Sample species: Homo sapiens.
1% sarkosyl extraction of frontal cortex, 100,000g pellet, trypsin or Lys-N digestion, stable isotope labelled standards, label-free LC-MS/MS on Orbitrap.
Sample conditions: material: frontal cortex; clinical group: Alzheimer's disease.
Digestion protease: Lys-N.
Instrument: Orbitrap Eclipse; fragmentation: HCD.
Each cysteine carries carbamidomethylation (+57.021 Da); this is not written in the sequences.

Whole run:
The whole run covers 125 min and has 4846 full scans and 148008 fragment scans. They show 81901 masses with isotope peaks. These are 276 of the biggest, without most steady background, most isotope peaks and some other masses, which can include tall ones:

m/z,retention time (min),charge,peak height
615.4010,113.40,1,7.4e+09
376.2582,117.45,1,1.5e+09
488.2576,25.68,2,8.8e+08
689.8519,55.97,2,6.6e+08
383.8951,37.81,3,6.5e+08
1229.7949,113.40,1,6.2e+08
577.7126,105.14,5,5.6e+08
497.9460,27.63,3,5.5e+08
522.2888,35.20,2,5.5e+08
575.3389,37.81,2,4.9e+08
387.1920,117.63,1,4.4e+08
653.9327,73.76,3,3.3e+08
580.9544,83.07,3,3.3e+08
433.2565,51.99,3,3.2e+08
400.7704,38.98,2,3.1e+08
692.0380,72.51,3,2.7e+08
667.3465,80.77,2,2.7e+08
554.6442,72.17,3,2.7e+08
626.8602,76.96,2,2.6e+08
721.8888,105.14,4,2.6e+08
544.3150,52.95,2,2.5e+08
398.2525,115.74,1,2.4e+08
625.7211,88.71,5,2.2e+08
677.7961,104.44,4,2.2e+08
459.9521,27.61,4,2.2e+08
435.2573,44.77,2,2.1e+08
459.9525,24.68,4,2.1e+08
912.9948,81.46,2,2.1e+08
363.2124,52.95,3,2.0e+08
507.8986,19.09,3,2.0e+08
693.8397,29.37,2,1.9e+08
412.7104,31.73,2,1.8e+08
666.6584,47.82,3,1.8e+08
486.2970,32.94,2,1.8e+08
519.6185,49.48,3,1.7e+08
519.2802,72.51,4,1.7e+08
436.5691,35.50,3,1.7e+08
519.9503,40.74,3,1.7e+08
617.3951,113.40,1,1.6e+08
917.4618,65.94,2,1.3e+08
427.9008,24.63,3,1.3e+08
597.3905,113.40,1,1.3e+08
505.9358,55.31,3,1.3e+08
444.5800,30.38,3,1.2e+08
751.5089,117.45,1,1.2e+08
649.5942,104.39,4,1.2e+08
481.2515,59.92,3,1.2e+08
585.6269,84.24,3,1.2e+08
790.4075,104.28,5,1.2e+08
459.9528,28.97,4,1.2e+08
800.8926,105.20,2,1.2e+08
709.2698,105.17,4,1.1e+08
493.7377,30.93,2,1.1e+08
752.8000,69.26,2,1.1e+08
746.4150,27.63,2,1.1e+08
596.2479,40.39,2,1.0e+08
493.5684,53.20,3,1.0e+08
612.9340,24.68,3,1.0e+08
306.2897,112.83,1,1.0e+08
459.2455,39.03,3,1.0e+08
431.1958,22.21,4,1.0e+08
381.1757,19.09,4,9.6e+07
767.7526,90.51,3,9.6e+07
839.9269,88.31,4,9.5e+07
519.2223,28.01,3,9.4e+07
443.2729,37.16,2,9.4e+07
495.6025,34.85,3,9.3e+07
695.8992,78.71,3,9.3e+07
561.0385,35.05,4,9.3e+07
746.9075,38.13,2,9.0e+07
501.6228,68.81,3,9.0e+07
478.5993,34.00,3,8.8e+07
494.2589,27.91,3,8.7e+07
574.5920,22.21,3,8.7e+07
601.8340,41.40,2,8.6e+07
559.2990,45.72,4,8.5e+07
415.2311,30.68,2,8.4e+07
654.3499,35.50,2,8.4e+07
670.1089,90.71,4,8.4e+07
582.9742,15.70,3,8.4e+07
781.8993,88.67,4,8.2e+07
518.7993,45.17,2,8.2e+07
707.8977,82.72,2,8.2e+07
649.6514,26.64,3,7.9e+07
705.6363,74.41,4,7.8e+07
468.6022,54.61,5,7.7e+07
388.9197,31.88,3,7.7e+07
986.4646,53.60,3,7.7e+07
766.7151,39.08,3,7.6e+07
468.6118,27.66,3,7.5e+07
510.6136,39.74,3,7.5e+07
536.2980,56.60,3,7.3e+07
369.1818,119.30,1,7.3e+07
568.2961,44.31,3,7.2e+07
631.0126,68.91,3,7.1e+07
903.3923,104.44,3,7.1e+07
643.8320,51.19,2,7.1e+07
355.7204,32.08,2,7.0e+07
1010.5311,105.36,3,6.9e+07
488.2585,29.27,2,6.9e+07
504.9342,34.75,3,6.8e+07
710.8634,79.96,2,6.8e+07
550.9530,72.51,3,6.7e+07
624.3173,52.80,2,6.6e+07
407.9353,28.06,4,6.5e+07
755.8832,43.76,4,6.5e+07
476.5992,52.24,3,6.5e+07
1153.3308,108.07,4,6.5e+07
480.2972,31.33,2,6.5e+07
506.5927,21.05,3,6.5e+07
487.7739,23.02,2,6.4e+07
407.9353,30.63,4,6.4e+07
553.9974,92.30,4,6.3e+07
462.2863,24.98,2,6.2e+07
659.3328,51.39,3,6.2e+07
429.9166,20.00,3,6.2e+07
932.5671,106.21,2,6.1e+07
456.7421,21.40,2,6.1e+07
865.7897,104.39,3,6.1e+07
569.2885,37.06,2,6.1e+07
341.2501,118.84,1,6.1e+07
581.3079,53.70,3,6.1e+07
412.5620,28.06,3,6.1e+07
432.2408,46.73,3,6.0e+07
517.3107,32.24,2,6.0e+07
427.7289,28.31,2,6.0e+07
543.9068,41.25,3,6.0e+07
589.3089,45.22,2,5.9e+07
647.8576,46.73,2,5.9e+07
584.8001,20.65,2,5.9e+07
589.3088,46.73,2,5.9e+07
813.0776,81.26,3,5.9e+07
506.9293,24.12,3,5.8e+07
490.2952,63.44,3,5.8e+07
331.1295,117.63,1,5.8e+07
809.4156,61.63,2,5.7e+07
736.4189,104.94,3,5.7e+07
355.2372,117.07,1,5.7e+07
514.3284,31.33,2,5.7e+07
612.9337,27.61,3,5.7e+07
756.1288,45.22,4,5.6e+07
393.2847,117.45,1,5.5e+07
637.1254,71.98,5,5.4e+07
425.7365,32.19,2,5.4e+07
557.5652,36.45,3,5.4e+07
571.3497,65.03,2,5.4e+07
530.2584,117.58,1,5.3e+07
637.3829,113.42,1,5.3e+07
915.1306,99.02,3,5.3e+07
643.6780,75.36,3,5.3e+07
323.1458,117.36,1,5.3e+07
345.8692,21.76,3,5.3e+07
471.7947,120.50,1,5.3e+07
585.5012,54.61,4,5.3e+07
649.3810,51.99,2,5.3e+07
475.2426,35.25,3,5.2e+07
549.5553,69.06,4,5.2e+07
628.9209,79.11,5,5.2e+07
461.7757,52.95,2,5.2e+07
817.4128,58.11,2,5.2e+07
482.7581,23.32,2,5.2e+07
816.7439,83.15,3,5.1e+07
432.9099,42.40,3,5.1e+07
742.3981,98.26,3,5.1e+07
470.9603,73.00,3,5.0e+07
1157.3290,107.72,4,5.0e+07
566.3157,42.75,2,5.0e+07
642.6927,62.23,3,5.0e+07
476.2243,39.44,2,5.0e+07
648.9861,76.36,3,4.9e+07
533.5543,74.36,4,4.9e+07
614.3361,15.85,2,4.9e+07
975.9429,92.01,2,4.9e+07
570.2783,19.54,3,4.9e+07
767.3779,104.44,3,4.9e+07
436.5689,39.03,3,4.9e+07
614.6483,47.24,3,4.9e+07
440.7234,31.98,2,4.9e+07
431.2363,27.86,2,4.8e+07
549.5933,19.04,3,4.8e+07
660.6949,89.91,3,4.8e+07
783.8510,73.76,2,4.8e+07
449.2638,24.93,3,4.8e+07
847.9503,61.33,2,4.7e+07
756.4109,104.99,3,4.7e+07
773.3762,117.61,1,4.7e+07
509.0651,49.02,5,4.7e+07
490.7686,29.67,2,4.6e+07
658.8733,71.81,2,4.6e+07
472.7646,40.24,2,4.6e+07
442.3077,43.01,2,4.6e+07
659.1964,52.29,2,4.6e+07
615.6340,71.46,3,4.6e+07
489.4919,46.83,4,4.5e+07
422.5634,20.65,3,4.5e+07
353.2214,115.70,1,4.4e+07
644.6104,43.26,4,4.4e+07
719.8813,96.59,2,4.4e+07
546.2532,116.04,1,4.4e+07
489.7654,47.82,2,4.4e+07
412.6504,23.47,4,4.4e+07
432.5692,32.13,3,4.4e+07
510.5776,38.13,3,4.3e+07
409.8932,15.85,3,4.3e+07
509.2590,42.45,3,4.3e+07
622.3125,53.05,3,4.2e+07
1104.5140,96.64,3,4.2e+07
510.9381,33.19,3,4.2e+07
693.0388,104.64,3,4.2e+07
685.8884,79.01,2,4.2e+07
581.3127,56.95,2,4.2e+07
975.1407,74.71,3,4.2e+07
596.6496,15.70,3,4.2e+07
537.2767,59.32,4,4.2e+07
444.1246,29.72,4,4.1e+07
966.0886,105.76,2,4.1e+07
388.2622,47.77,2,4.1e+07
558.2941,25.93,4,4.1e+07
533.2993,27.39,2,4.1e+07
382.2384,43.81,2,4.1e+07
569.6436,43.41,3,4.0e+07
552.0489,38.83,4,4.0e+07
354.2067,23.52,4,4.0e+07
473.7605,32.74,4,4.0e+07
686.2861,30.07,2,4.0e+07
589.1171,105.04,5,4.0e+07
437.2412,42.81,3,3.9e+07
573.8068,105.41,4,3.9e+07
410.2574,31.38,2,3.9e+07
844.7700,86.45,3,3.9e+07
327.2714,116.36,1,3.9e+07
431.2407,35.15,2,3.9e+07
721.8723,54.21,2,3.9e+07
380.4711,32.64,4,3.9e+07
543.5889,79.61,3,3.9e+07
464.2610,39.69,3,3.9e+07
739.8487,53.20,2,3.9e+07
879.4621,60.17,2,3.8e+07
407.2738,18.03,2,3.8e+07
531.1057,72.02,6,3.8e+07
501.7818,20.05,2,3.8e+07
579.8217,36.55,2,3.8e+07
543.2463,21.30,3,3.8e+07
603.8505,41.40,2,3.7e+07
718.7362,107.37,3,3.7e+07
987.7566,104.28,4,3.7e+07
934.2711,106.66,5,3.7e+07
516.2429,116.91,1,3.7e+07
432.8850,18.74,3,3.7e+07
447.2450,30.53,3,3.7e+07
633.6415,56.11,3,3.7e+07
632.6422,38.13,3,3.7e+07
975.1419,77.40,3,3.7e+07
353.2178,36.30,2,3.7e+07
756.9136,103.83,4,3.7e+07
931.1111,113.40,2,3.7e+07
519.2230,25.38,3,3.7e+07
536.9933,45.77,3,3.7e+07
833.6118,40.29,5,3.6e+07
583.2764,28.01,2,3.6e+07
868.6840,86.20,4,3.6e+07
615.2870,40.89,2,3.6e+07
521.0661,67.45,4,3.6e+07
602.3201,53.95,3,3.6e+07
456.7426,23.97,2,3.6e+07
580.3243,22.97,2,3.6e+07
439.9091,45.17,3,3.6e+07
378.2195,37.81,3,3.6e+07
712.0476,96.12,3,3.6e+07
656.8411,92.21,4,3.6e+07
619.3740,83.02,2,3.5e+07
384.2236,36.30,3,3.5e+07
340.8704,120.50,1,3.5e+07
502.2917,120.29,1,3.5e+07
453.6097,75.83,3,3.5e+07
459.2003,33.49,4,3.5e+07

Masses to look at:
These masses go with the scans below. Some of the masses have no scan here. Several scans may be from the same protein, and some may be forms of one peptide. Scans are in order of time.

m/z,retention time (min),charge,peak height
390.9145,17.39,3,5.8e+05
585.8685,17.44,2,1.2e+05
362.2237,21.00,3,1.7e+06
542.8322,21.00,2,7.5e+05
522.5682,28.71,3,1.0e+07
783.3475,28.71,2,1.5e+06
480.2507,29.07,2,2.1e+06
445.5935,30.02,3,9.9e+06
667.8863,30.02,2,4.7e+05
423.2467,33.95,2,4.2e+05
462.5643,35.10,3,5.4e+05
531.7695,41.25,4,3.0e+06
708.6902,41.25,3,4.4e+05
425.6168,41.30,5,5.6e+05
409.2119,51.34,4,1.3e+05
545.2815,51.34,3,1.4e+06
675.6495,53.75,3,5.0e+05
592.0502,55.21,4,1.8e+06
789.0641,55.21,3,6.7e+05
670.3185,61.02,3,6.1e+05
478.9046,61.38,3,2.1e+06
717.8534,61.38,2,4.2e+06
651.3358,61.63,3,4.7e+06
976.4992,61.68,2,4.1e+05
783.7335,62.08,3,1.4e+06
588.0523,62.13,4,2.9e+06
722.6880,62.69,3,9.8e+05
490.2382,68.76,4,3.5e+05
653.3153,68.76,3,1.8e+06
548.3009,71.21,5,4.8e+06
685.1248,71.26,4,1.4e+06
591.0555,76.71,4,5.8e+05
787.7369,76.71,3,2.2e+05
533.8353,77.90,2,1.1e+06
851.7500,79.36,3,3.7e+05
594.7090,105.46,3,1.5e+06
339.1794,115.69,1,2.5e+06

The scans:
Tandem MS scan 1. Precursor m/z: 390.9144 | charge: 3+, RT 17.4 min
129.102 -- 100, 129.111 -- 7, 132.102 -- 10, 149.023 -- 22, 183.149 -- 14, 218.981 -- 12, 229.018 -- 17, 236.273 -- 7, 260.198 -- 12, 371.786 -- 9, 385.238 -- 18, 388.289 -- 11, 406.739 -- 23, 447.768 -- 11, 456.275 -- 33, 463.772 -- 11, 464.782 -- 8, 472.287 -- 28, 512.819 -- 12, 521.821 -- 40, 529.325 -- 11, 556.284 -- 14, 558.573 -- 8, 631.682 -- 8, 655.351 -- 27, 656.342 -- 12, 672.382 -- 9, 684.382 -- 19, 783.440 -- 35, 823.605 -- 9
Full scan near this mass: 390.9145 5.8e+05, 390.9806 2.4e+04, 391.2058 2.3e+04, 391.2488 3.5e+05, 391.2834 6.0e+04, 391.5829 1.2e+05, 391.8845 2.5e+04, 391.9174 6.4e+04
Top candidate: KVAVRGGDKKL (secure)
From: Obg-like ATPase 1 (OLA1, Q9NTK5)
Ion assignments: y1 132.102 | y2 260.198 | prec-NH3+++ 385.238 | y3 388.289 | b9-NH3++ 447.768 | b9++ 456.275 | y9-NH3++ 463.772 | y9++ 472.287 | y10-H2O++ 512.819 | y10++ 521.821 | b8 783.440

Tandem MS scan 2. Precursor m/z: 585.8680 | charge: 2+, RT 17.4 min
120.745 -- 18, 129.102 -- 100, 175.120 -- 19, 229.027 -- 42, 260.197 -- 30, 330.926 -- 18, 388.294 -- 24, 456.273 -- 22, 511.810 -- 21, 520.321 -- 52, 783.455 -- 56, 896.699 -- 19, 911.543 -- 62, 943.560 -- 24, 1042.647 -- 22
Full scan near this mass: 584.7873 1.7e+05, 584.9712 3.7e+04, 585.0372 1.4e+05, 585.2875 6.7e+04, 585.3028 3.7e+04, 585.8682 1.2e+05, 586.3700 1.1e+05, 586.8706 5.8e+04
Same neutral mass as scan 1, in a different charge state and at about the same time. Shared peaks include scan 1's b8, b9++, y2 and y3.
Top candidate: KVAVRGGDKKL (secure)
From: Obg-like ATPase 1 (OLA1, Q9NTK5)
Ion assignments: y2 260.197 | y3 388.294 | b9++ 456.273 | b10-NH3++ 511.810 | b10++ 520.321 | b8 783.455 | b9 911.543 | y9 943.560 | y10 1042.647

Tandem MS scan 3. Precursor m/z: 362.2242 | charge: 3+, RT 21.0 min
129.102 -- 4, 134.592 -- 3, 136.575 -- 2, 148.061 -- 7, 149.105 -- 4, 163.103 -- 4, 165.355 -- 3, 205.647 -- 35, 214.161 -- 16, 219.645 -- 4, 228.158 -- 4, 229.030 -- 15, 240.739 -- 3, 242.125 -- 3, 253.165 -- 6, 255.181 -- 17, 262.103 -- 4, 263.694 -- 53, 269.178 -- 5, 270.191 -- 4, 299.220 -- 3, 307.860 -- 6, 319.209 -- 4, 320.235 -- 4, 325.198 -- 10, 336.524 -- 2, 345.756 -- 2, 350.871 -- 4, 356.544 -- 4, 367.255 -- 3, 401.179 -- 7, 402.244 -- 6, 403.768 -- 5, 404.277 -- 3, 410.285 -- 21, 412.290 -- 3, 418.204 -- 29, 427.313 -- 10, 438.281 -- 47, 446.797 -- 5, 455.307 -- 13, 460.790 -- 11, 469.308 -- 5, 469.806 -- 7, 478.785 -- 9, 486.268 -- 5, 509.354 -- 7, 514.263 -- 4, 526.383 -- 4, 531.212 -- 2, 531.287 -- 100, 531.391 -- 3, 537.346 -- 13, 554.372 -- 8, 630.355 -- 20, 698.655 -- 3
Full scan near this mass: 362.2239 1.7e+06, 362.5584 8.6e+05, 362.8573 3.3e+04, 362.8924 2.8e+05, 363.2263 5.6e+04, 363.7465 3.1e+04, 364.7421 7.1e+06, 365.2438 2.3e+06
Top candidate: KRGLVLRNE (secure)
From: ATP-dependent 6-phosphofructokinase, muscle type (PFKM, P08237)
Ion assignments: b2-NH3++ 134.592 | y1 148.061 | b3-NH3++ 163.103 | b4-NH3++ 219.645 | b4++ 228.158 | y2 262.103 | b5-NH3++ 269.178 | internal LR 270.191 | b3-NH3 325.198 | prec-NH3+++ 356.544 | y3-NH3 401.179 | b7-NH3++ 403.768 | y3 418.204 | a4 427.313 | b4-NH3 438.281 | b4 455.307 | b8-NH3++ 460.790 | b8++ 469.308 | y8++ 478.785 | y4-NH3 514.263 | a5 526.383 | y4 531.287 | b5-NH3 537.346 | b5 554.372 | y5 630.355

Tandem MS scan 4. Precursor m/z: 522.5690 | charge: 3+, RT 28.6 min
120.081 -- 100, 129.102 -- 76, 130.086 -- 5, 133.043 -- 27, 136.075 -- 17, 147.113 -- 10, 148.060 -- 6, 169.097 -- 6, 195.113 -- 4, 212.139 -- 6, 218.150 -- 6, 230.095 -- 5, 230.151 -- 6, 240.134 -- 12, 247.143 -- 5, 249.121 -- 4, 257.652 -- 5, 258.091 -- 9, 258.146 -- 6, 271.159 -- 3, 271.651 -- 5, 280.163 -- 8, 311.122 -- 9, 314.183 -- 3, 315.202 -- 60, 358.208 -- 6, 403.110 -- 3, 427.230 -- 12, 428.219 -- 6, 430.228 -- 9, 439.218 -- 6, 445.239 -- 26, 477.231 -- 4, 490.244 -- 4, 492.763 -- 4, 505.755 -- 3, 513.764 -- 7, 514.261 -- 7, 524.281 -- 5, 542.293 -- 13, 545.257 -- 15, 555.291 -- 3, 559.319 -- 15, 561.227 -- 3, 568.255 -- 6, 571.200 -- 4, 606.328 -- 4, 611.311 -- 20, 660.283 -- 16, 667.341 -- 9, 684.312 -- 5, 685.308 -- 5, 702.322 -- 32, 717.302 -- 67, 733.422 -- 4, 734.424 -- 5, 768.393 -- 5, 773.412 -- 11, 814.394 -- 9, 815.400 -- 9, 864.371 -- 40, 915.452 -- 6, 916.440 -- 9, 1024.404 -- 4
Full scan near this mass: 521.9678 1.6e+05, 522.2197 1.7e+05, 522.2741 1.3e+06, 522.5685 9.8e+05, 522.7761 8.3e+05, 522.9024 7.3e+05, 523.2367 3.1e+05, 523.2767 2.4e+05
Top candidate: KTQSPCFGDDDPAK (secure)
From: Secernin-1 (SCRN1, Q12765)
Ion assignments: F immonium 120.081 | y1-H2O 129.102 | y1-NH3 130.086 | C(cam) immonium 133.043 | y1 147.113 | internal PA 169.097 | b2-H2O 212.139 | y2 218.150 | internal PC-CO 230.095 | b2 230.151 | internal PC 258.091 | b5++ 271.651 | y3 315.202 | b3 358.208 | internal GDDD 403.110 | b4-H2O 427.230 | y4 430.228 | b4 445.239 | b5-H2O 524.281 | b5 542.293 | y5 545.257 | y10++ 561.227 | y6 660.283 | b6-H2O 684.312 | b6 702.322 | y7 717.302 | y8 864.371 | y9 1024.404

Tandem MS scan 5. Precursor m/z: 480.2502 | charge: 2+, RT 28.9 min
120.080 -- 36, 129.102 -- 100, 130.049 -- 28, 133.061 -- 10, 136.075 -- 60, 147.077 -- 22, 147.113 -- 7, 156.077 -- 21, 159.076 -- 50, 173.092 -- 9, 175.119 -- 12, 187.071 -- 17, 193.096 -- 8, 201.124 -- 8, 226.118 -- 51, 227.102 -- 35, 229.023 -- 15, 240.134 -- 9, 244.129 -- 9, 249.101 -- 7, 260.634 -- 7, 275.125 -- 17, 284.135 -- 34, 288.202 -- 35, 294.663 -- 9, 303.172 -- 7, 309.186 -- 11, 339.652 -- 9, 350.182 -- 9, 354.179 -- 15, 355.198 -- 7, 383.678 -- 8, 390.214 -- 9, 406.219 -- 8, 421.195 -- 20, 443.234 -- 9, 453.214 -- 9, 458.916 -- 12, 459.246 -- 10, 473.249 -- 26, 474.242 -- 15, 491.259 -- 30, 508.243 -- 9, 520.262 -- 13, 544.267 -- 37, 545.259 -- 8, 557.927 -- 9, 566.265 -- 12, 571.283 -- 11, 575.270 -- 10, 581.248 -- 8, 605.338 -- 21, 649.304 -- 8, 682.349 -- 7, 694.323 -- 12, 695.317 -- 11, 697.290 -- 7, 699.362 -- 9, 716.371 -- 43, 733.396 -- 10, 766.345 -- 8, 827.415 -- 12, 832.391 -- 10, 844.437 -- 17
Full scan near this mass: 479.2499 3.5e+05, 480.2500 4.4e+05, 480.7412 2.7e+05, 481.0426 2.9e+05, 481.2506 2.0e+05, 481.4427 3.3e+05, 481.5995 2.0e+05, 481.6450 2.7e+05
Top candidate: KFNTPQQP (probable)
From: Obg-like ATPase 1 (OLA1, Q9NTK5)
Ion assignments: F immonium 120.080 | y2-H2O 226.118 | y2-NH3 227.102 | y2 244.129 | b5++ 294.663 | b6-NH3++ 350.182 | y3-H2O 354.179 | b3 390.214 | b4-H2O 473.249 | b4-NH3 474.242 | b4 491.259 | b5-NH3 571.283 | b6 716.371 | b7-NH3 827.415 | b7 844.437

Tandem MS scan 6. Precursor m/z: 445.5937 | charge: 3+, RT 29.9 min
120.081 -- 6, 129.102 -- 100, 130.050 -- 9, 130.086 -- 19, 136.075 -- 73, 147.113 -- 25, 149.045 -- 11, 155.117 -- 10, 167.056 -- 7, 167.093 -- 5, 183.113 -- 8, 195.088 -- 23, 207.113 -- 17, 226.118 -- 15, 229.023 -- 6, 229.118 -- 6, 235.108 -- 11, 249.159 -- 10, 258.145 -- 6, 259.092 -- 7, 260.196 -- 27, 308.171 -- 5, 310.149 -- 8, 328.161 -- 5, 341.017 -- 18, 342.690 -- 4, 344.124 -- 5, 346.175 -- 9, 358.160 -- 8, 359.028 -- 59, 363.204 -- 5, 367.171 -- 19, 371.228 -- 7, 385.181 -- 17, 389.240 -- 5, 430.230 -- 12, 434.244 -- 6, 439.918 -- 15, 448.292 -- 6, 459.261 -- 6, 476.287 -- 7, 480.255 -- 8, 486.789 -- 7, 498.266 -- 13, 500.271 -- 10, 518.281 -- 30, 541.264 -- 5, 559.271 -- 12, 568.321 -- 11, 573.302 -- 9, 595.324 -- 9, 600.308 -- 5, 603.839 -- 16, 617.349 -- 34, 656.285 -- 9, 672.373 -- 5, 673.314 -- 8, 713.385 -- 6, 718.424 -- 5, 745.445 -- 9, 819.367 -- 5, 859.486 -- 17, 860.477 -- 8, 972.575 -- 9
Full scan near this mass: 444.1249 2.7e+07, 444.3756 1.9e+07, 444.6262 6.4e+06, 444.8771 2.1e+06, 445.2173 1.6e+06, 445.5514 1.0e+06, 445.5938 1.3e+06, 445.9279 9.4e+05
Top candidate: KAYINKVEELK (secure)
From: Acyl-CoA-binding protein (DBI, P07108)
Ion assignments: y1-H2O 129.102 | y1-NH3 130.086 | Y immonium 136.075 | y1 147.113 | b2-NH3 183.113 | internal AY-CO 207.113 | internal VE 229.118 | internal AY 235.108 | internal EE 259.092 | y2 260.196 | b3-NH3 346.175 | internal VEE 358.160 | b3 363.204 | y3-H2O 371.228 | y3 389.240 | prec-NH3+++ 439.918 | a4 448.292 | b4-NH3 459.261 | b4 476.287 | y8++ 486.789 | y4-H2O 500.271 | y4 518.281 | y9++ 568.321 | b5-NH3 573.302 | y10-NH3++ 595.324 | y10++ 603.839 | y5 617.349 | b6 718.424 | y6 745.445 | y7 859.486 | y8 972.575

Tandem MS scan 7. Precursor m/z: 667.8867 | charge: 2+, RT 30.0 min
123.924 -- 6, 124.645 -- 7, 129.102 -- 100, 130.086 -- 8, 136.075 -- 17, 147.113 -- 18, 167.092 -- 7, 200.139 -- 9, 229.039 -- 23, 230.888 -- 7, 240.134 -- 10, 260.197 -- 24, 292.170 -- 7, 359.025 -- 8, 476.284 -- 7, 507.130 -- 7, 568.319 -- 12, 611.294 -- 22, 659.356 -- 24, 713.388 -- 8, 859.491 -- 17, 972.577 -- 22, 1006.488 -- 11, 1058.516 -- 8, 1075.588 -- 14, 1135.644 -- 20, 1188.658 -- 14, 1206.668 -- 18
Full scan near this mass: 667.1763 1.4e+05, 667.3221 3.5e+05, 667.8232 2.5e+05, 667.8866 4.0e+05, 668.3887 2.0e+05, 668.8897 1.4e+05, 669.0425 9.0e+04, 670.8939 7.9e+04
The same neutral mass as scan 6, at another charge and at about the same time. Shared peaks include scan 6's b4, y1, y2, y7, y8 and y9++.
Top candidate: KAYINKVEELK (secure)
From: Acyl-CoA-binding protein (DBI, P07108)
Ion assignments: y1-H2O 129.102 | y1-NH3 130.086 | Y immonium 136.075 | y1 147.113 | b2 200.139 | y2 260.197 | b4 476.284 | y9++ 568.319 | y7 859.491 | y8 972.577 | b9 1075.588 | y9 1135.644 | b10 1188.658 | y10 1206.668

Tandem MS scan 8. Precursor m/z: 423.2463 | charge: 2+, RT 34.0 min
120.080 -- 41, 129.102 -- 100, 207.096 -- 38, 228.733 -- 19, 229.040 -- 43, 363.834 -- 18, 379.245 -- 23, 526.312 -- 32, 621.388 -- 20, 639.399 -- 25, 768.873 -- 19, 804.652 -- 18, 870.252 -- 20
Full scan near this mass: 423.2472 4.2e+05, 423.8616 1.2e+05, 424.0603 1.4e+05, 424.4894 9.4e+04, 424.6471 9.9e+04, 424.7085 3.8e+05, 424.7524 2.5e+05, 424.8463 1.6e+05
Top candidate: KHLFLTS (secure)
From: Obg-like ATPase 1 (OLA1, Q9NTK5)
Ion assignments: F immonium 120.080 | y2 207.096 | b3 379.245 | b4 526.312 | b5-H2O 621.388 | b5 639.399

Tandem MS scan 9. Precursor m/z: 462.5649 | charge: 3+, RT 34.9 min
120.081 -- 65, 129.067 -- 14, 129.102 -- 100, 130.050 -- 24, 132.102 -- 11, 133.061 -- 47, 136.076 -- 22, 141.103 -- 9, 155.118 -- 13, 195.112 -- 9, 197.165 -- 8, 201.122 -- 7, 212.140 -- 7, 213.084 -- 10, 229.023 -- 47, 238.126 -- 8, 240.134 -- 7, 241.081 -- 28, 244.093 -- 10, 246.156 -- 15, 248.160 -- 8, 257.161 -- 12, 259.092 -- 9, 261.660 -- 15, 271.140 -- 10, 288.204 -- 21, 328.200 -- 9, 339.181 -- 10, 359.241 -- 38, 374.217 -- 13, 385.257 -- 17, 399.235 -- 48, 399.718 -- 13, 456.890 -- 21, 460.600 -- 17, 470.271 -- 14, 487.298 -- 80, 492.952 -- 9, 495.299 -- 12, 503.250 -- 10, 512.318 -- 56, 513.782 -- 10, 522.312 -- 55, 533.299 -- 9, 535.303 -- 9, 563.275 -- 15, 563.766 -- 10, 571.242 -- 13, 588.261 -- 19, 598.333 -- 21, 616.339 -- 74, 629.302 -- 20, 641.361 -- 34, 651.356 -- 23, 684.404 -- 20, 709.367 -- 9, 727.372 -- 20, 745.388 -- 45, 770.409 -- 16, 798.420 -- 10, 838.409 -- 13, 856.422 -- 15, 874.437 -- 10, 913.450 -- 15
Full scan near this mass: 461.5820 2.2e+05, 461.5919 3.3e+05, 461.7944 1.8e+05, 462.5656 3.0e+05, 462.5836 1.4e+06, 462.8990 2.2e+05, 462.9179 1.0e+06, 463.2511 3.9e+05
Top candidate: KDQTDFEHRIP (probable)
From: ATP-dependent 6-phosphofructokinase, muscle type (PFKM, P08237)
Ion assignments: F immonium 120.081 | y4++ 261.660 | y3 385.257 | y6++ 399.718 | prec-NH3+++ 456.890 | y4 522.312 | y9-NH3++ 563.275 | b5-NH3 571.242 | b5 588.261 | y10++ 629.302 | y5 651.356 | y6 798.420 | y7 913.450

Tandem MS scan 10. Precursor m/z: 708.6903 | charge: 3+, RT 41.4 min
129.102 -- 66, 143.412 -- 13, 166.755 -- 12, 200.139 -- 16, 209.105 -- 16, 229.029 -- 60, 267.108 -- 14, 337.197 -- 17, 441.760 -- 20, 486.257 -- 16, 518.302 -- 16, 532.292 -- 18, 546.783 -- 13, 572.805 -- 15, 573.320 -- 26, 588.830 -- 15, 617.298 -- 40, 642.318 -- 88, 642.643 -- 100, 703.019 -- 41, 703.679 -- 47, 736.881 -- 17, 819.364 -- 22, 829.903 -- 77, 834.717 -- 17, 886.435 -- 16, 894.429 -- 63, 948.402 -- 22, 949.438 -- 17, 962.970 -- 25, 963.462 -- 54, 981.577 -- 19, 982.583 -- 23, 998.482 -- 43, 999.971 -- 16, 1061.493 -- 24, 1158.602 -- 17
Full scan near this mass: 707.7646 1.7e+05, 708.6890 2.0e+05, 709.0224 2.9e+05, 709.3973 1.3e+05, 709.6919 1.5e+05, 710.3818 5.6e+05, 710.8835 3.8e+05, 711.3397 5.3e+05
Top candidate: KAHEWARAIIESDQEQGR (secure)
From: Secernin-1 (SCRN1, Q12765)
Ion assignments: b2 200.139 | b3 337.197 | b9++ 532.292 | b10++ 588.830 | y5 617.298 | prec-NH3+++ 703.019 | y13++ 736.881 | y7 819.364 | y14++ 829.903 | y15++ 894.429 | y8 948.402 | y16++ 962.970 | y17++ 998.482 | y9 1061.493

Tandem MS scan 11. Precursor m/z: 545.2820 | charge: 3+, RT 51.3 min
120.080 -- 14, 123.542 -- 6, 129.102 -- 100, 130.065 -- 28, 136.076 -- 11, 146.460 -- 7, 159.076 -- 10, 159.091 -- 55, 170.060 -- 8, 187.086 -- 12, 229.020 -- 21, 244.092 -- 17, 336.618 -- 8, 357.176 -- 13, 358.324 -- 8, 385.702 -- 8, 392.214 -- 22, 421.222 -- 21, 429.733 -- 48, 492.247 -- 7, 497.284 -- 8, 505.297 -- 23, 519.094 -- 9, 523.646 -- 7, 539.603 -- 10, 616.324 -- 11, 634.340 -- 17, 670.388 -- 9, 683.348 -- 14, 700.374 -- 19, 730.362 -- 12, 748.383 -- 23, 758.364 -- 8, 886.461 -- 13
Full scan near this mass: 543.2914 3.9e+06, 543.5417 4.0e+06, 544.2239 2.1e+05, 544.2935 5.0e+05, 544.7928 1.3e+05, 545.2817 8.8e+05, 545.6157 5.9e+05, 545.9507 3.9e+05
Top candidate: KAKWDAWNELKGTS (probable)
From: Acyl-CoA-binding protein (DBI, P07108)
Ion assignments: W immonium 159.091 | internal NEL 357.176 | y4 392.214 | b8-NH3++ 492.247 | b4-NH3 497.284 | y5 505.297 | prec-NH3+++ 539.603 | y6-H2O 616.324 | y6 634.340 | b6-NH3 683.348 | b6 700.374 | y7 748.383 | b7 886.461

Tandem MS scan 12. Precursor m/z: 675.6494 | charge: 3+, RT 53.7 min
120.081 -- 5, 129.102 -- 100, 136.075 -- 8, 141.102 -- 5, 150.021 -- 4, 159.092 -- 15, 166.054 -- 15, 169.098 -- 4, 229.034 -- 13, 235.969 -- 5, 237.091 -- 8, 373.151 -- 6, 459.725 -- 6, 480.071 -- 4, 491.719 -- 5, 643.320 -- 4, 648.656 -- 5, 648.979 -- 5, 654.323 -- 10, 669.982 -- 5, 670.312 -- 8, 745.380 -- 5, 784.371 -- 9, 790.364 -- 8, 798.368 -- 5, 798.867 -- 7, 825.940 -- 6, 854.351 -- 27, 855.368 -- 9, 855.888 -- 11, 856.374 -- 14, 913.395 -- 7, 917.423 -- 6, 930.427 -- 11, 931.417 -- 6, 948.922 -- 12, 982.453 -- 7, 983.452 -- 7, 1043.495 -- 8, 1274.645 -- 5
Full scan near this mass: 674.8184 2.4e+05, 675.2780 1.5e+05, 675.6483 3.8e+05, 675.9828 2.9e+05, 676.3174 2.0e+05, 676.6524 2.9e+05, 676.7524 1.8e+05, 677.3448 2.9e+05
Top candidate: KWDAWNELKGTSKEDAM(ox) (secure)
From: Acyl-CoA-binding protein (DBI, P07108)
Ion assignments: W immonium 159.092 | y1 166.054 | y2 237.091 | internal WDA 373.151 | prec-CH4SO+++ 654.323 | prec-NH3+++ 669.982 | prec-NH3+++ M+1 670.312 | y8-CH4SO 790.364 | y14++ 798.368 | y14++ M+1 798.867 | y8 854.351 | y15++ 855.888 | b7-NH3 913.395 | y16++ 948.922 | y9 982.453 | y9 M+1 983.452 | b8 1043.495

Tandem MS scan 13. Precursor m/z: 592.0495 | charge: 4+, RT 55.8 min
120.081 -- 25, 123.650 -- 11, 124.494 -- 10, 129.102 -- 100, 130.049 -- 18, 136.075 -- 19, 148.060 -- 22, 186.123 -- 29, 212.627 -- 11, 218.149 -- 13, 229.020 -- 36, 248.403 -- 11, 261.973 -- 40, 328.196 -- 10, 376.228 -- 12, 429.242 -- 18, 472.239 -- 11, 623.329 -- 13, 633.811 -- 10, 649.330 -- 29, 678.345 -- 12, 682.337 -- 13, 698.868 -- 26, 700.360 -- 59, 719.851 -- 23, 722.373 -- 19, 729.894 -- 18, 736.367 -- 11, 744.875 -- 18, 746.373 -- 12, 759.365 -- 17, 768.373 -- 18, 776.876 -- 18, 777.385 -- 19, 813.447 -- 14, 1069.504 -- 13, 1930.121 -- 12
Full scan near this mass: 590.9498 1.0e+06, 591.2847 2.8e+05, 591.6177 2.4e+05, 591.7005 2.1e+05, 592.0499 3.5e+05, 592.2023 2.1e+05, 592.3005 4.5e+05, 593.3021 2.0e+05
Top candidate: KQATVGDINTERPGM(ox)LDFTGKA (probable)
From: Acyl-CoA-binding protein (DBI, P07108)
Ion assignments: b2-H2O++ 120.081 | y2 218.149 | b3 328.196 | b4 429.242 | b7 700.360 | y13++ 719.851 | y14-CH4SO++ 744.875 | y21+++ 746.373 | y14-NH3++ 768.373 | y14++ 776.876 | y14++ M+1 777.385 | b8 813.447

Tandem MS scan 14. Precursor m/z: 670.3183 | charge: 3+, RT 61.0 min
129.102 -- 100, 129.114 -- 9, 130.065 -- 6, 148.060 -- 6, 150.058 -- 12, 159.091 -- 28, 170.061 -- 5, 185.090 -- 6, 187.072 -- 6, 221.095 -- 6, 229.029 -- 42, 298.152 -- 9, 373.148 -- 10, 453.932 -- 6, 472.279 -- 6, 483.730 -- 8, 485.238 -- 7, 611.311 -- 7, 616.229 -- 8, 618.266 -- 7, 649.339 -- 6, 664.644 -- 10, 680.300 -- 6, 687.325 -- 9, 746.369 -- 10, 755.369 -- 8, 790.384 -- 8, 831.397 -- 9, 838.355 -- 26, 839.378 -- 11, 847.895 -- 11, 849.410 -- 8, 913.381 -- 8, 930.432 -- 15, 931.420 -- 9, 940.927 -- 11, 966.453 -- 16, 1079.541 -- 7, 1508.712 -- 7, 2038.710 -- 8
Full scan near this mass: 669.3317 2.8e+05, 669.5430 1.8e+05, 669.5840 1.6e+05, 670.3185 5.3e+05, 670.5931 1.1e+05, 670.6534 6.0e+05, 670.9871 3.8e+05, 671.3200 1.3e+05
Compared with scan 12, the neutral mass is about 15.99 Da lighter. Shifted by that mass, divided by the ion's charge: that scan's y1 to 150.058, y2 to 221.095, y8 to 838.355, y9 to 966.453, y14++ to 790.384.
Top candidate: KWDAWNELKGTSKEDAM (secure)
From: Acyl-CoA-binding protein (DBI, P07108)
Ion assignments: y1 150.058 | W immonium 159.091 | internal DA 187.072 | y2 221.095 | b2-NH3 298.152 | internal WDA 373.148 | y9++ 483.730 | prec-NH3+++ 664.644 | y6 680.300 | b5 687.325 | y14++ 790.384 | y8 838.355 | y15-NH3++ 839.378 | y15++ 847.895 | b7-NH3 913.381 | b16++ 930.432 | y16++ 940.927 | y9 966.453 | y10 1079.541 | y13 1508.712

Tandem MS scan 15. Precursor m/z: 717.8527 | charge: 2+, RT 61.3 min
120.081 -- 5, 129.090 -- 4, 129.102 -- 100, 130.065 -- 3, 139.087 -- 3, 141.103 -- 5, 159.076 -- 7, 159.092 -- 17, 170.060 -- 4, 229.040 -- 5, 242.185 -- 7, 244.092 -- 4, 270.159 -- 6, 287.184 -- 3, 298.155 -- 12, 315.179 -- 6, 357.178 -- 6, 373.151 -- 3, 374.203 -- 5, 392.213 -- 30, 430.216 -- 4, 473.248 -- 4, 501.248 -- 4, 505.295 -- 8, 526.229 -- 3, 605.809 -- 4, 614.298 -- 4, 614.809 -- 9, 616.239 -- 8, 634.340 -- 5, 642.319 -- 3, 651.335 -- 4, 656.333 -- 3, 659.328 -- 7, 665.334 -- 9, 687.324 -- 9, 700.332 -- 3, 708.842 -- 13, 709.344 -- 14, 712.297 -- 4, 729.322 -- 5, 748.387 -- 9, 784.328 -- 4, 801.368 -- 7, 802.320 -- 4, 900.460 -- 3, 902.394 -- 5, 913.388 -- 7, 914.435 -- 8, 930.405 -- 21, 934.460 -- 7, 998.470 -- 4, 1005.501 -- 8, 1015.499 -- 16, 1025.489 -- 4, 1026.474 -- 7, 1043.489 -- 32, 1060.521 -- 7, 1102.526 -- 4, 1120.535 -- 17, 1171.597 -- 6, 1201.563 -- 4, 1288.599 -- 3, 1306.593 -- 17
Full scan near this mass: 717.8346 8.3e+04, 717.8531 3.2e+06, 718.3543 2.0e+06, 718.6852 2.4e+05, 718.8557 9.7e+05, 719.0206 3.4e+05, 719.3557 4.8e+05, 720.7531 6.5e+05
Against scan 11, the neutral mass is about 199.13 Da lighter. Shared peaks include scan 11's y4, y5, y6 and y7. Shifted by that mass: scan 11's b6 to 501.248 (b4 here), b7 to 687.324 (b5 here).
Top candidate: KWDAWNELKGTS (secure)
From: Acyl-CoA-binding protein (DBI, P07108)
Ion assignments: internal GT 159.076 | W immonium 159.092 | internal LK 242.185 | internal NE 244.092 | a2 287.184 | b2-NH3 298.155 | b2 315.179 | internal NEL 357.178 | internal WDA 373.151 | y4-H2O 374.203 | y4 392.213 | b3 430.216 | a4 473.248 | b4 501.248 | y5 505.295 | b10-H2O++ 605.809 | b10++ 614.809 | y6 634.340 | b11-H2O++ 656.333 | a5 659.328 | b11++ 665.334 | b5 687.324 | prec-H2O++ 708.842 | prec-NH3++ 709.344 | y7 748.387 | b6-NH3 784.328 | b6 801.368 | b7-NH3 913.388 | b7 930.405 | y8 934.460 | y9 1005.501 | a8 1015.499 | b8-H2O 1025.489 | b8-NH3 1026.474 | b8 1043.489 | y10-H2O 1102.526 | y10 1120.535 | b9 1171.597 | y11-H2O 1288.599 | y11 1306.593

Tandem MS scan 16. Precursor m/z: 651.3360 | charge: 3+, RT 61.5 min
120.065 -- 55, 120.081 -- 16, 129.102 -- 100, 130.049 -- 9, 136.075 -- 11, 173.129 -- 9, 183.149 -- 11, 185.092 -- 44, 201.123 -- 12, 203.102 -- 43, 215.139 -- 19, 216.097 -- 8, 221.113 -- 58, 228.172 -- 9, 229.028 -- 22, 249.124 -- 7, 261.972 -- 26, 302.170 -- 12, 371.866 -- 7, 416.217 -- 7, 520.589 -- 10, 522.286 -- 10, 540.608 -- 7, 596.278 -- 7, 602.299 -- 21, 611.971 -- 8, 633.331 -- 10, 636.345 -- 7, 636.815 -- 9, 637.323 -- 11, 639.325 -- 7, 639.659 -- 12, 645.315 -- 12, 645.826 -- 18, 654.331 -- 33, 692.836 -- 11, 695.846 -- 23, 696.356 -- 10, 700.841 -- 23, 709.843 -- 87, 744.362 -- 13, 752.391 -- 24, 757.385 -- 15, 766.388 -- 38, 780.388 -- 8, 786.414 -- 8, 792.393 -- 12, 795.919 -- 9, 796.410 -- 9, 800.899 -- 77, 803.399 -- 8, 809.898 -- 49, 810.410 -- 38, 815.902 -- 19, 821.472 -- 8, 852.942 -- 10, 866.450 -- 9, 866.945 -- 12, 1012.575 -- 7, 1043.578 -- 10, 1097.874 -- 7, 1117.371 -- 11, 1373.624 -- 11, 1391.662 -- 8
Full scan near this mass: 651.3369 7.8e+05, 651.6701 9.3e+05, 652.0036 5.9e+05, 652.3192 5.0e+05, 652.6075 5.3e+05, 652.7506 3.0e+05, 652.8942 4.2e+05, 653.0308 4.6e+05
Top candidate: KVTEGVRCICSQLSLTT (secure)
From: Secernin-1 (SCRN1, Q12765)
Ion assignments: y1 120.065 | internal VT-CO 173.129 | internal VT 201.123 | y2-H2O 203.102 | internal LT 215.139 | internal SQ 216.097 | y2 221.113 | b2 228.172 | internal SLT 302.170 | b9++ 522.286 | b10++ 602.299 | b11-H2O++ 636.815 | b11++ 645.826 | b12-H2O++ 700.841 | b12++ 709.843 | b13-H2O++ 757.385 | b13++ 766.388 | b14-H2O++ 800.899 | y14-H2O++ 803.399 | b14++ 809.898 | b15++ 866.450 | b15++ M+1 866.945 | b9 1043.578

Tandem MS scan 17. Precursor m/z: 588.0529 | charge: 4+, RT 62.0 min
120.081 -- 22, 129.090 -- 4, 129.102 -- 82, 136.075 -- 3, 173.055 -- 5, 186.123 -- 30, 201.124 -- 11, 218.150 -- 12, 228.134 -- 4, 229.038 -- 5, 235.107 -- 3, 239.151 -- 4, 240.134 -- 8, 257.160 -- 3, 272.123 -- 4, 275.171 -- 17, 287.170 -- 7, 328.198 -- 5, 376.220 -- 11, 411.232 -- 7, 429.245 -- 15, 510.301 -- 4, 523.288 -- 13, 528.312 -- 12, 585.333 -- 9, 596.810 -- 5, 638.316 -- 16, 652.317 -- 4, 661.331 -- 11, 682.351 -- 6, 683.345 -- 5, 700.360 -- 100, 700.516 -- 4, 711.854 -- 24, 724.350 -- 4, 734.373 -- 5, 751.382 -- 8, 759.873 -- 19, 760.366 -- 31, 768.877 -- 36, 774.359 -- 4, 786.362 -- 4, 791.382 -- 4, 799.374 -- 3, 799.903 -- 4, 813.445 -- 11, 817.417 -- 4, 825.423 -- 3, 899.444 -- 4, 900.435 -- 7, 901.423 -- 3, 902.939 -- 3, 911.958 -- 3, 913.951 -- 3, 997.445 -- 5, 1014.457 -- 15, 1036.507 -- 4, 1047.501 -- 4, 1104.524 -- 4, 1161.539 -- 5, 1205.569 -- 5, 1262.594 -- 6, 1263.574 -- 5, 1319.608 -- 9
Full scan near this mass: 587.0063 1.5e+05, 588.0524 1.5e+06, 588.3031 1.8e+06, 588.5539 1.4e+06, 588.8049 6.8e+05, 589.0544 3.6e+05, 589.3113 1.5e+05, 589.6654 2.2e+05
Against scan 13, the neutral mass is about 15.99 Da lighter. Shared peaks include that scan's b3, b4, b7, b8 and y2. Shifted by that mass, divided by the ion's charge: scan 13's y13++ to 711.854, y14++ to 768.877.
Top candidate: KQATVGDINTERPGMLDFTGKA (secure)
From: Acyl-CoA-binding protein (DBI, P07108)
Ion assignments: b2-H2O++ 120.081 | internal GD 173.055 | internal GK 186.123 | y2-NH3 201.124 | y2 218.150 | internal IN 228.134 | b2-H2O 239.151 | b2-NH3 240.134 | b2 257.160 | internal VGD 272.123 | y3 275.171 | internal TGK 287.170 | b3 328.198 | y4 376.220 | b4-H2O 411.232 | b4 429.245 | b5-H2O 510.301 | y5 523.288 | b5 528.312 | b6 585.333 | y11++ 596.810 | y6 638.316 | y12-H2O++ 652.317 | y12++ 661.331 | b7-H2O 682.351 | b7 700.360 | y13++ 711.854 | b14++ 734.373 | y14-H2O++ 759.873 | y14-NH3++ 760.366 | y14++ 768.877 | b15-NH3++ 791.382 | b15++ 799.903 | b8 813.445 | y15++ 825.423 | y17-NH3++ 902.939 | b17++ 913.951 | y10 1036.507

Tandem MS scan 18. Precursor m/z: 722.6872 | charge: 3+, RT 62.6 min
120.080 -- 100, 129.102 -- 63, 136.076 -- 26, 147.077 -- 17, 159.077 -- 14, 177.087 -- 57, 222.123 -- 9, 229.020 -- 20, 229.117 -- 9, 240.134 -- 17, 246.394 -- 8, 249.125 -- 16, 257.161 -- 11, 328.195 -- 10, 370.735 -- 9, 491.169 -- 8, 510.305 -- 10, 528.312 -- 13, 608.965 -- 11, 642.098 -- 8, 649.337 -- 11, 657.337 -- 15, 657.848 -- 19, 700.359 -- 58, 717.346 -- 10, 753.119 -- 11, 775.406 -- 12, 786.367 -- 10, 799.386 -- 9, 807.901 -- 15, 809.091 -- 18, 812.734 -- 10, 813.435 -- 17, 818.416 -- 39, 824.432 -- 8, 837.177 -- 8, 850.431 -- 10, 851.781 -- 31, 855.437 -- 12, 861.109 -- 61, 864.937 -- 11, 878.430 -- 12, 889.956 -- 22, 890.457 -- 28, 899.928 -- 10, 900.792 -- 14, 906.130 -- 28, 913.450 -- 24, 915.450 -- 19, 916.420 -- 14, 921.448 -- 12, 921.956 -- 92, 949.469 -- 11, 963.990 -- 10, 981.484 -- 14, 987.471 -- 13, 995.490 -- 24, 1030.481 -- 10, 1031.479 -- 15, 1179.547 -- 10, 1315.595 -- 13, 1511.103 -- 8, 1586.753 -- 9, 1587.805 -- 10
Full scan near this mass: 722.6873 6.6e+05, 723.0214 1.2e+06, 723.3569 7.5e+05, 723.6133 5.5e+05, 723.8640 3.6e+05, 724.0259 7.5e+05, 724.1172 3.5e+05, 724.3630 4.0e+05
Against scan 13, this peptide measures about 199.13 Da lighter. The peaks in common include that scan's b3, b7 and b8.
Top candidate: KQATVGDINTERPGM(ox)LDFTG (probable)
From: Acyl-CoA-binding protein (DBI, P07108)
Ion assignments: b2-H2O++ 120.080 | y2-H2O 159.077 | y2 177.087 | b2-NH3 240.134 | b2 257.161 | b3 328.195 | b5-H2O 510.305 | b5 528.312 | b12++ 657.337 | b7 700.359 | b15-NH3++ 799.386 | b15++ 807.901 | b8 813.435 | b16-H2O++ 855.437 | b17-NH3++ 913.450 | b17++ 921.956 | b18++ 995.490

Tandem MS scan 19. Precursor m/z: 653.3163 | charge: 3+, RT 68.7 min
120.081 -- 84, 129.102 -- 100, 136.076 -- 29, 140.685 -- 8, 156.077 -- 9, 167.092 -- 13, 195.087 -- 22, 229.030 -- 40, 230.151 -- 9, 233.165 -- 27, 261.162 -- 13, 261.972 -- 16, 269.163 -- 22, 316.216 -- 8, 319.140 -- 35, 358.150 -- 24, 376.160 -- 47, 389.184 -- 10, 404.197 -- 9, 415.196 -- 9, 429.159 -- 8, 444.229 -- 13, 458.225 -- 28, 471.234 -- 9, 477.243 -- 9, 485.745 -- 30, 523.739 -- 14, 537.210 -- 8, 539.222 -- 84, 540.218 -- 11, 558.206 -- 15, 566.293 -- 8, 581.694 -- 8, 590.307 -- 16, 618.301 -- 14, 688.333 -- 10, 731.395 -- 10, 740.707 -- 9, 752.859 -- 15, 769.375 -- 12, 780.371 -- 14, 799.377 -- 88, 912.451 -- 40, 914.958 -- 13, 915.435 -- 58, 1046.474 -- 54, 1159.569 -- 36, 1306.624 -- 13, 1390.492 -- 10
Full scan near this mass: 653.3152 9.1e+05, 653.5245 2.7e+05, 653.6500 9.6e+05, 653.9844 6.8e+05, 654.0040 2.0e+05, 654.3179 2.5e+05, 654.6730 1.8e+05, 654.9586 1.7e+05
Top candidate: KTKPSDEEMLFIYGHY (secure)
From: Acyl-CoA-binding protein (DBI, P07108)
Ion assignments: F immonium 120.081 | Y immonium 136.076 | internal GH-CO 167.092 | internal GH 195.087 | b2 230.151 | y2 319.140 | y3-H2O 358.150 | y3 376.160 | internal PSDE 429.159 | b8++ 458.225 | internal IYGH 471.234 | b9++ 523.739 | y4 539.222 | b7-NH3 769.375 | y6 799.377 | y7 912.451 | b8 915.435 | b9 1046.474 | b10 1159.569 | b11 1306.624

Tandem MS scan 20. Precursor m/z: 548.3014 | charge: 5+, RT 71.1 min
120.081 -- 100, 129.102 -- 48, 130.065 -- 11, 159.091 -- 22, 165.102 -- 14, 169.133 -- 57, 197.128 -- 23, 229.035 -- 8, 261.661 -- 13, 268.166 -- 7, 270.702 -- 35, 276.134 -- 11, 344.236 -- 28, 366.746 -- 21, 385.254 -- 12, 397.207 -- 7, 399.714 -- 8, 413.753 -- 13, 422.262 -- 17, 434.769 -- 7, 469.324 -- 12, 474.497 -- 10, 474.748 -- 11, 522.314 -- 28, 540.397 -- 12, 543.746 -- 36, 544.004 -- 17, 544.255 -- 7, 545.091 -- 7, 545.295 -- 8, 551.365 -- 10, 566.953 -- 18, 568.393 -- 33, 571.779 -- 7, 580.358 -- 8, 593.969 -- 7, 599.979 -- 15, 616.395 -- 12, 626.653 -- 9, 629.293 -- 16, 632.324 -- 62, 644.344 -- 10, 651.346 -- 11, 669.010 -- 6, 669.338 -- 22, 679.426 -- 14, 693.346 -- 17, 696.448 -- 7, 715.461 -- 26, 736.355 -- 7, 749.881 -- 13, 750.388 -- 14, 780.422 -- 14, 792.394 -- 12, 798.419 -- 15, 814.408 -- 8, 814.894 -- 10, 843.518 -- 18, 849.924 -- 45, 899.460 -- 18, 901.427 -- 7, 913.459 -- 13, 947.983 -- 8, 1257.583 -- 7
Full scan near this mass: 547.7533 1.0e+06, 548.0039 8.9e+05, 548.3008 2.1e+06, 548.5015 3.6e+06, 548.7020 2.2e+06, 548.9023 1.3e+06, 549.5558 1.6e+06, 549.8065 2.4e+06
Relative to scan 9, this peptide measures about 1351.80 Da heavier. The peaks in common include that scan's y3, y4, y4++, y6, y6++, y7 and y10++.
Top candidate: KRALVFQPVAELKDQTDFEHRIP (secure)
From: ATP-dependent 6-phosphofructokinase, muscle type (PFKM, P08237)
Ion assignments: F immonium 120.081 | internal PV-CO 169.133 | internal PV 197.128 | y4++ 261.661 | internal PVA 268.166 | internal FQ 276.134 | y3 385.254 | internal PVAE 397.207 | y6++ 399.714 | b7-NH3++ 413.753 | b7++ 422.262 | b4 469.324 | y4 522.314 | a5 540.397 | b5-NH3 551.365 | y14+++ 566.953 | b5 568.393 | y9++ 571.779 | y15+++ 599.979 | y10++ 629.293 | y16+++ 632.324 | y11++ 693.346 | b6 715.461 | y12++ 749.881 | y12++ M+1 750.388 | y6-H2O 780.422 | y6 798.419 | y13++ 814.408 | b7 843.518 | y14++ 849.924 | y15++ 899.460 | y7 913.459 | y16++ 947.983 | y10 1257.583

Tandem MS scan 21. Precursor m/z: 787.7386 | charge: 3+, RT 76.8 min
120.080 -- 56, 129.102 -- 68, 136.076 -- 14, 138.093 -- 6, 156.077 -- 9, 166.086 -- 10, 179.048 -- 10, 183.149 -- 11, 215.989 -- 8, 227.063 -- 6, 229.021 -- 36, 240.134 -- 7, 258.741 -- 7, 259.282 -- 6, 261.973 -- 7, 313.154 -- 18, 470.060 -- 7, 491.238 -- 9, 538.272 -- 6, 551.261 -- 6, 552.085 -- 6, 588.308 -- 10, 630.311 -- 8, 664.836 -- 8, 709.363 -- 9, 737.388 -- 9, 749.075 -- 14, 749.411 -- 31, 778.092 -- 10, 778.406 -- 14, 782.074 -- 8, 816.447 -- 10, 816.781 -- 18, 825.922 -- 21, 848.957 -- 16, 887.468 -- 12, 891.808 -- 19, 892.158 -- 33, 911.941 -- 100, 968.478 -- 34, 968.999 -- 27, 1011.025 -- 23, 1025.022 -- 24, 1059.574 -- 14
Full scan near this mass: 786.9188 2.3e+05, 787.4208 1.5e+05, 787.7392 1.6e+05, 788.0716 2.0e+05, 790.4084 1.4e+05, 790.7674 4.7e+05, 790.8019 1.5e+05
Top candidate: KYRQQGRNYIVEDGDIIFF (probable)
From: Obg-like ATPase 1 (OLA1, Q9NTK5)
Ion assignments: F immonium 120.080 | Y immonium 136.076 | y1 166.086 | y2 313.154 | internal GRNY 491.238 | prec-NH3+++ 782.074 | b13++ 825.922 | b15++ 911.941 | b16++ 968.478 | b17++ 1025.022

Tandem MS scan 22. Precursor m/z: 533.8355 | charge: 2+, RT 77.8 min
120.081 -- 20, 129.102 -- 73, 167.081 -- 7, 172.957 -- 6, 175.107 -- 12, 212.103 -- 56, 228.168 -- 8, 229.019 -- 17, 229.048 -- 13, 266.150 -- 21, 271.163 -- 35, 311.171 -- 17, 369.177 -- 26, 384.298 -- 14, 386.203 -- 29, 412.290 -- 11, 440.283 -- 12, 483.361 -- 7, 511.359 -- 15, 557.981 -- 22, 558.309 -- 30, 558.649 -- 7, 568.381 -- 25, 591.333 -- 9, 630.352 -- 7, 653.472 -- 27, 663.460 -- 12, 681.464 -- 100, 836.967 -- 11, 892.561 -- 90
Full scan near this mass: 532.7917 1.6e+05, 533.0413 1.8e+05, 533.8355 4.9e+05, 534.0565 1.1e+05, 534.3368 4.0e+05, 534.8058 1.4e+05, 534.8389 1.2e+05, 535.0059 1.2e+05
Top candidate: KIGIVGLPNVG (secure)
From: Obg-like ATPase 1 (OLA1, Q9NTK5)
Ion assignments: y2 175.107 | internal PN 212.103 | internal PNV 311.171 | y4-NH3 369.177 | a4 384.298 | y4 386.203 | b4 412.290 | a5 483.361 | b5 511.359 | b6 568.381 | a7 653.472 | b7-H2O 663.460 | b7 681.464 | b9 892.561

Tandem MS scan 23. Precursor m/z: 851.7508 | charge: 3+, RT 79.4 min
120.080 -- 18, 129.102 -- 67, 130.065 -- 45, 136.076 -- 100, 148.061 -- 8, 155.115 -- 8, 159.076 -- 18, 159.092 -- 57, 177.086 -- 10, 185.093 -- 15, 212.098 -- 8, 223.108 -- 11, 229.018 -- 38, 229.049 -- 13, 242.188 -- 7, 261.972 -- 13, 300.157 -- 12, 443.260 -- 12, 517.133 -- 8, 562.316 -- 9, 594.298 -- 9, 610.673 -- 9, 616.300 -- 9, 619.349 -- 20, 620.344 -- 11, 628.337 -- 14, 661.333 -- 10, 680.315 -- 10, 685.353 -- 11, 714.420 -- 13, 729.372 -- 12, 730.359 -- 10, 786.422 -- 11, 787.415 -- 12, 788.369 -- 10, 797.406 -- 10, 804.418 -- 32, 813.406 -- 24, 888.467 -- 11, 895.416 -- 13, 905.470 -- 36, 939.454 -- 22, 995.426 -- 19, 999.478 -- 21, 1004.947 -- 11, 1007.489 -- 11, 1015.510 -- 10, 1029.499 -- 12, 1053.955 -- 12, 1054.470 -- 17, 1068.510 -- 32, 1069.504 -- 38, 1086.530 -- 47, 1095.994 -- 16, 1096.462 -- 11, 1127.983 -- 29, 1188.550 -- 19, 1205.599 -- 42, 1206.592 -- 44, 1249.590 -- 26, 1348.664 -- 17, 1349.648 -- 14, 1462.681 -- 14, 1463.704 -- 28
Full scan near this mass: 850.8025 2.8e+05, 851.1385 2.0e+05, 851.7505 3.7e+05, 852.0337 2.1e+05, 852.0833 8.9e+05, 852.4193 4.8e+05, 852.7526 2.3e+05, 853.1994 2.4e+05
Top candidate: KGQIEEAGWSYVGGWTGQGGSKLGT (secure)
From: ATP-dependent 6-phosphofructokinase, muscle type (PFKM, P08237)
Ion assignments: Y immonium 136.076 | y2-H2O 159.076 | W immonium 159.092 | y2 177.086 | internal KL 242.188 | y6 562.316 | y13-H2O++ 594.298 | b11-H2O++ 616.300 | y7 619.349 | b6 685.353 | y8-NH3 730.359 | y9-H2O 786.422 | y9 804.418 | b8 813.406 | b17-NH3++ 895.416 | y10 905.470 | b9 999.478 | b21++ 1068.510 | b10-NH3 1069.504 | b10 1086.530 | y13-NH3 1188.550 | y13 1205.599 | y13 M+1 1206.592 | b11 1249.590 | b12 1348.664 | b14 1462.681

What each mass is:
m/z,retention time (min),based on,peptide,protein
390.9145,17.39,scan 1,KVAVRGGDKKL,OLA1
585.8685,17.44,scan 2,KVAVRGGDKKL,OLA1
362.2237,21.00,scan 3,KRGLVLRNE,PFKM
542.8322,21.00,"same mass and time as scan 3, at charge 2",KRGLVLRNE,PFKM
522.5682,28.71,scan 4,KTQSPCFGDDDPAK,SCRN1
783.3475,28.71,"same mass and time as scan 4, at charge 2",KTQSPCFGDDDPAK,SCRN1
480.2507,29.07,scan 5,KFNTPQQP,OLA1
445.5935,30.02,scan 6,KAYINKVEELK,DBI
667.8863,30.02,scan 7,KAYINKVEELK,DBI
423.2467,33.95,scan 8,KHLFLTS,OLA1
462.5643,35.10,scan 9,KDQTDFEHRIP,PFKM
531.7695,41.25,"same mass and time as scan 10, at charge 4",KAHEWARAIIESDQEQGR,SCRN1
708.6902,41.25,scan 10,KAHEWARAIIESDQEQGR,SCRN1
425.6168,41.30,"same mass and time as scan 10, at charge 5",KAHEWARAIIESDQEQGR,SCRN1
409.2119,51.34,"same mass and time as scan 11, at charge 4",KAKWDAWNELKGTS,DBI
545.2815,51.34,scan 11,KAKWDAWNELKGTS,DBI
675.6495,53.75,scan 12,KWDAWNELKGTSKEDAM(ox),DBI
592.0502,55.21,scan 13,KQATVGDINTERPGM(ox)LDFTGKA,DBI
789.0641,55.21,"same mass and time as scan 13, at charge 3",KQATVGDINTERPGM(ox)LDFTGKA,DBI
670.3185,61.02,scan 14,KWDAWNELKGTSKEDAM,DBI
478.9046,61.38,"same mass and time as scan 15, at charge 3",KWDAWNELKGTS,DBI
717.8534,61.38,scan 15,KWDAWNELKGTS,DBI
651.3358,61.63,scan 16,KVTEGVRCICSQLSLTT,SCRN1
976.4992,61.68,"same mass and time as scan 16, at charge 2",KVTEGVRCICSQLSLTT,SCRN1
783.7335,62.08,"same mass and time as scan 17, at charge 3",KQATVGDINTERPGMLDFTGKA,DBI
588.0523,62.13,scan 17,KQATVGDINTERPGMLDFTGKA,DBI
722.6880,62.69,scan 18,KQATVGDINTERPGM(ox)LDFTG,DBI
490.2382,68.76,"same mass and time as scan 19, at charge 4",KTKPSDEEMLFIYGHY,DBI
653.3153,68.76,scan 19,KTKPSDEEMLFIYGHY,DBI
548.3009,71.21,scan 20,KRALVFQPVAELKDQTDFEHRIP,PFKM
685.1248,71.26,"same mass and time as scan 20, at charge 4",KRALVFQPVAELKDQTDFEHRIP,PFKM
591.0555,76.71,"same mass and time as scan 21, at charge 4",KYRQQGRNYIVEDGDIIFF,OLA1
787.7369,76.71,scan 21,KYRQQGRNYIVEDGDIIFF,OLA1
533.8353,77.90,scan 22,KIGIVGLPNVG,OLA1
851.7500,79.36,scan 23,KGQIEEAGWSYVGGWTGQGGSKLGT,PFKM
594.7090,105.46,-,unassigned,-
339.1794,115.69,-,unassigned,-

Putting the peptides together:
- Scans 1, 2, 5, 8, 21 and 22: 5 peptides of Obg-like ATPase 1 (OLA1, Q9NTK5). These scans cover residues 24-34, 169-179, 216-222 and 367-393 of its 396 residues.
- Scans 3, 9, 20 and 23: 4 peptides of ATP-dependent 6-phosphofructokinase, muscle type (PFKM, P08237). These scans cover residues 445-469, 621-629 and 715-737 of its 780 residues.
- Scans 4, 10 and 16: 3 peptides of Secernin-1 (SCRN1, Q12765). These scans cover residues 179-195, 319-332 and 349-366 of its 414 residues.
- Scans 6, 7, 11, 12, 13, 14, 15, 17, 18 and 19: 7 peptides of Acyl-CoA-binding protein (DBI, P07108). These scans cover residues 17-82 of its 87 residues.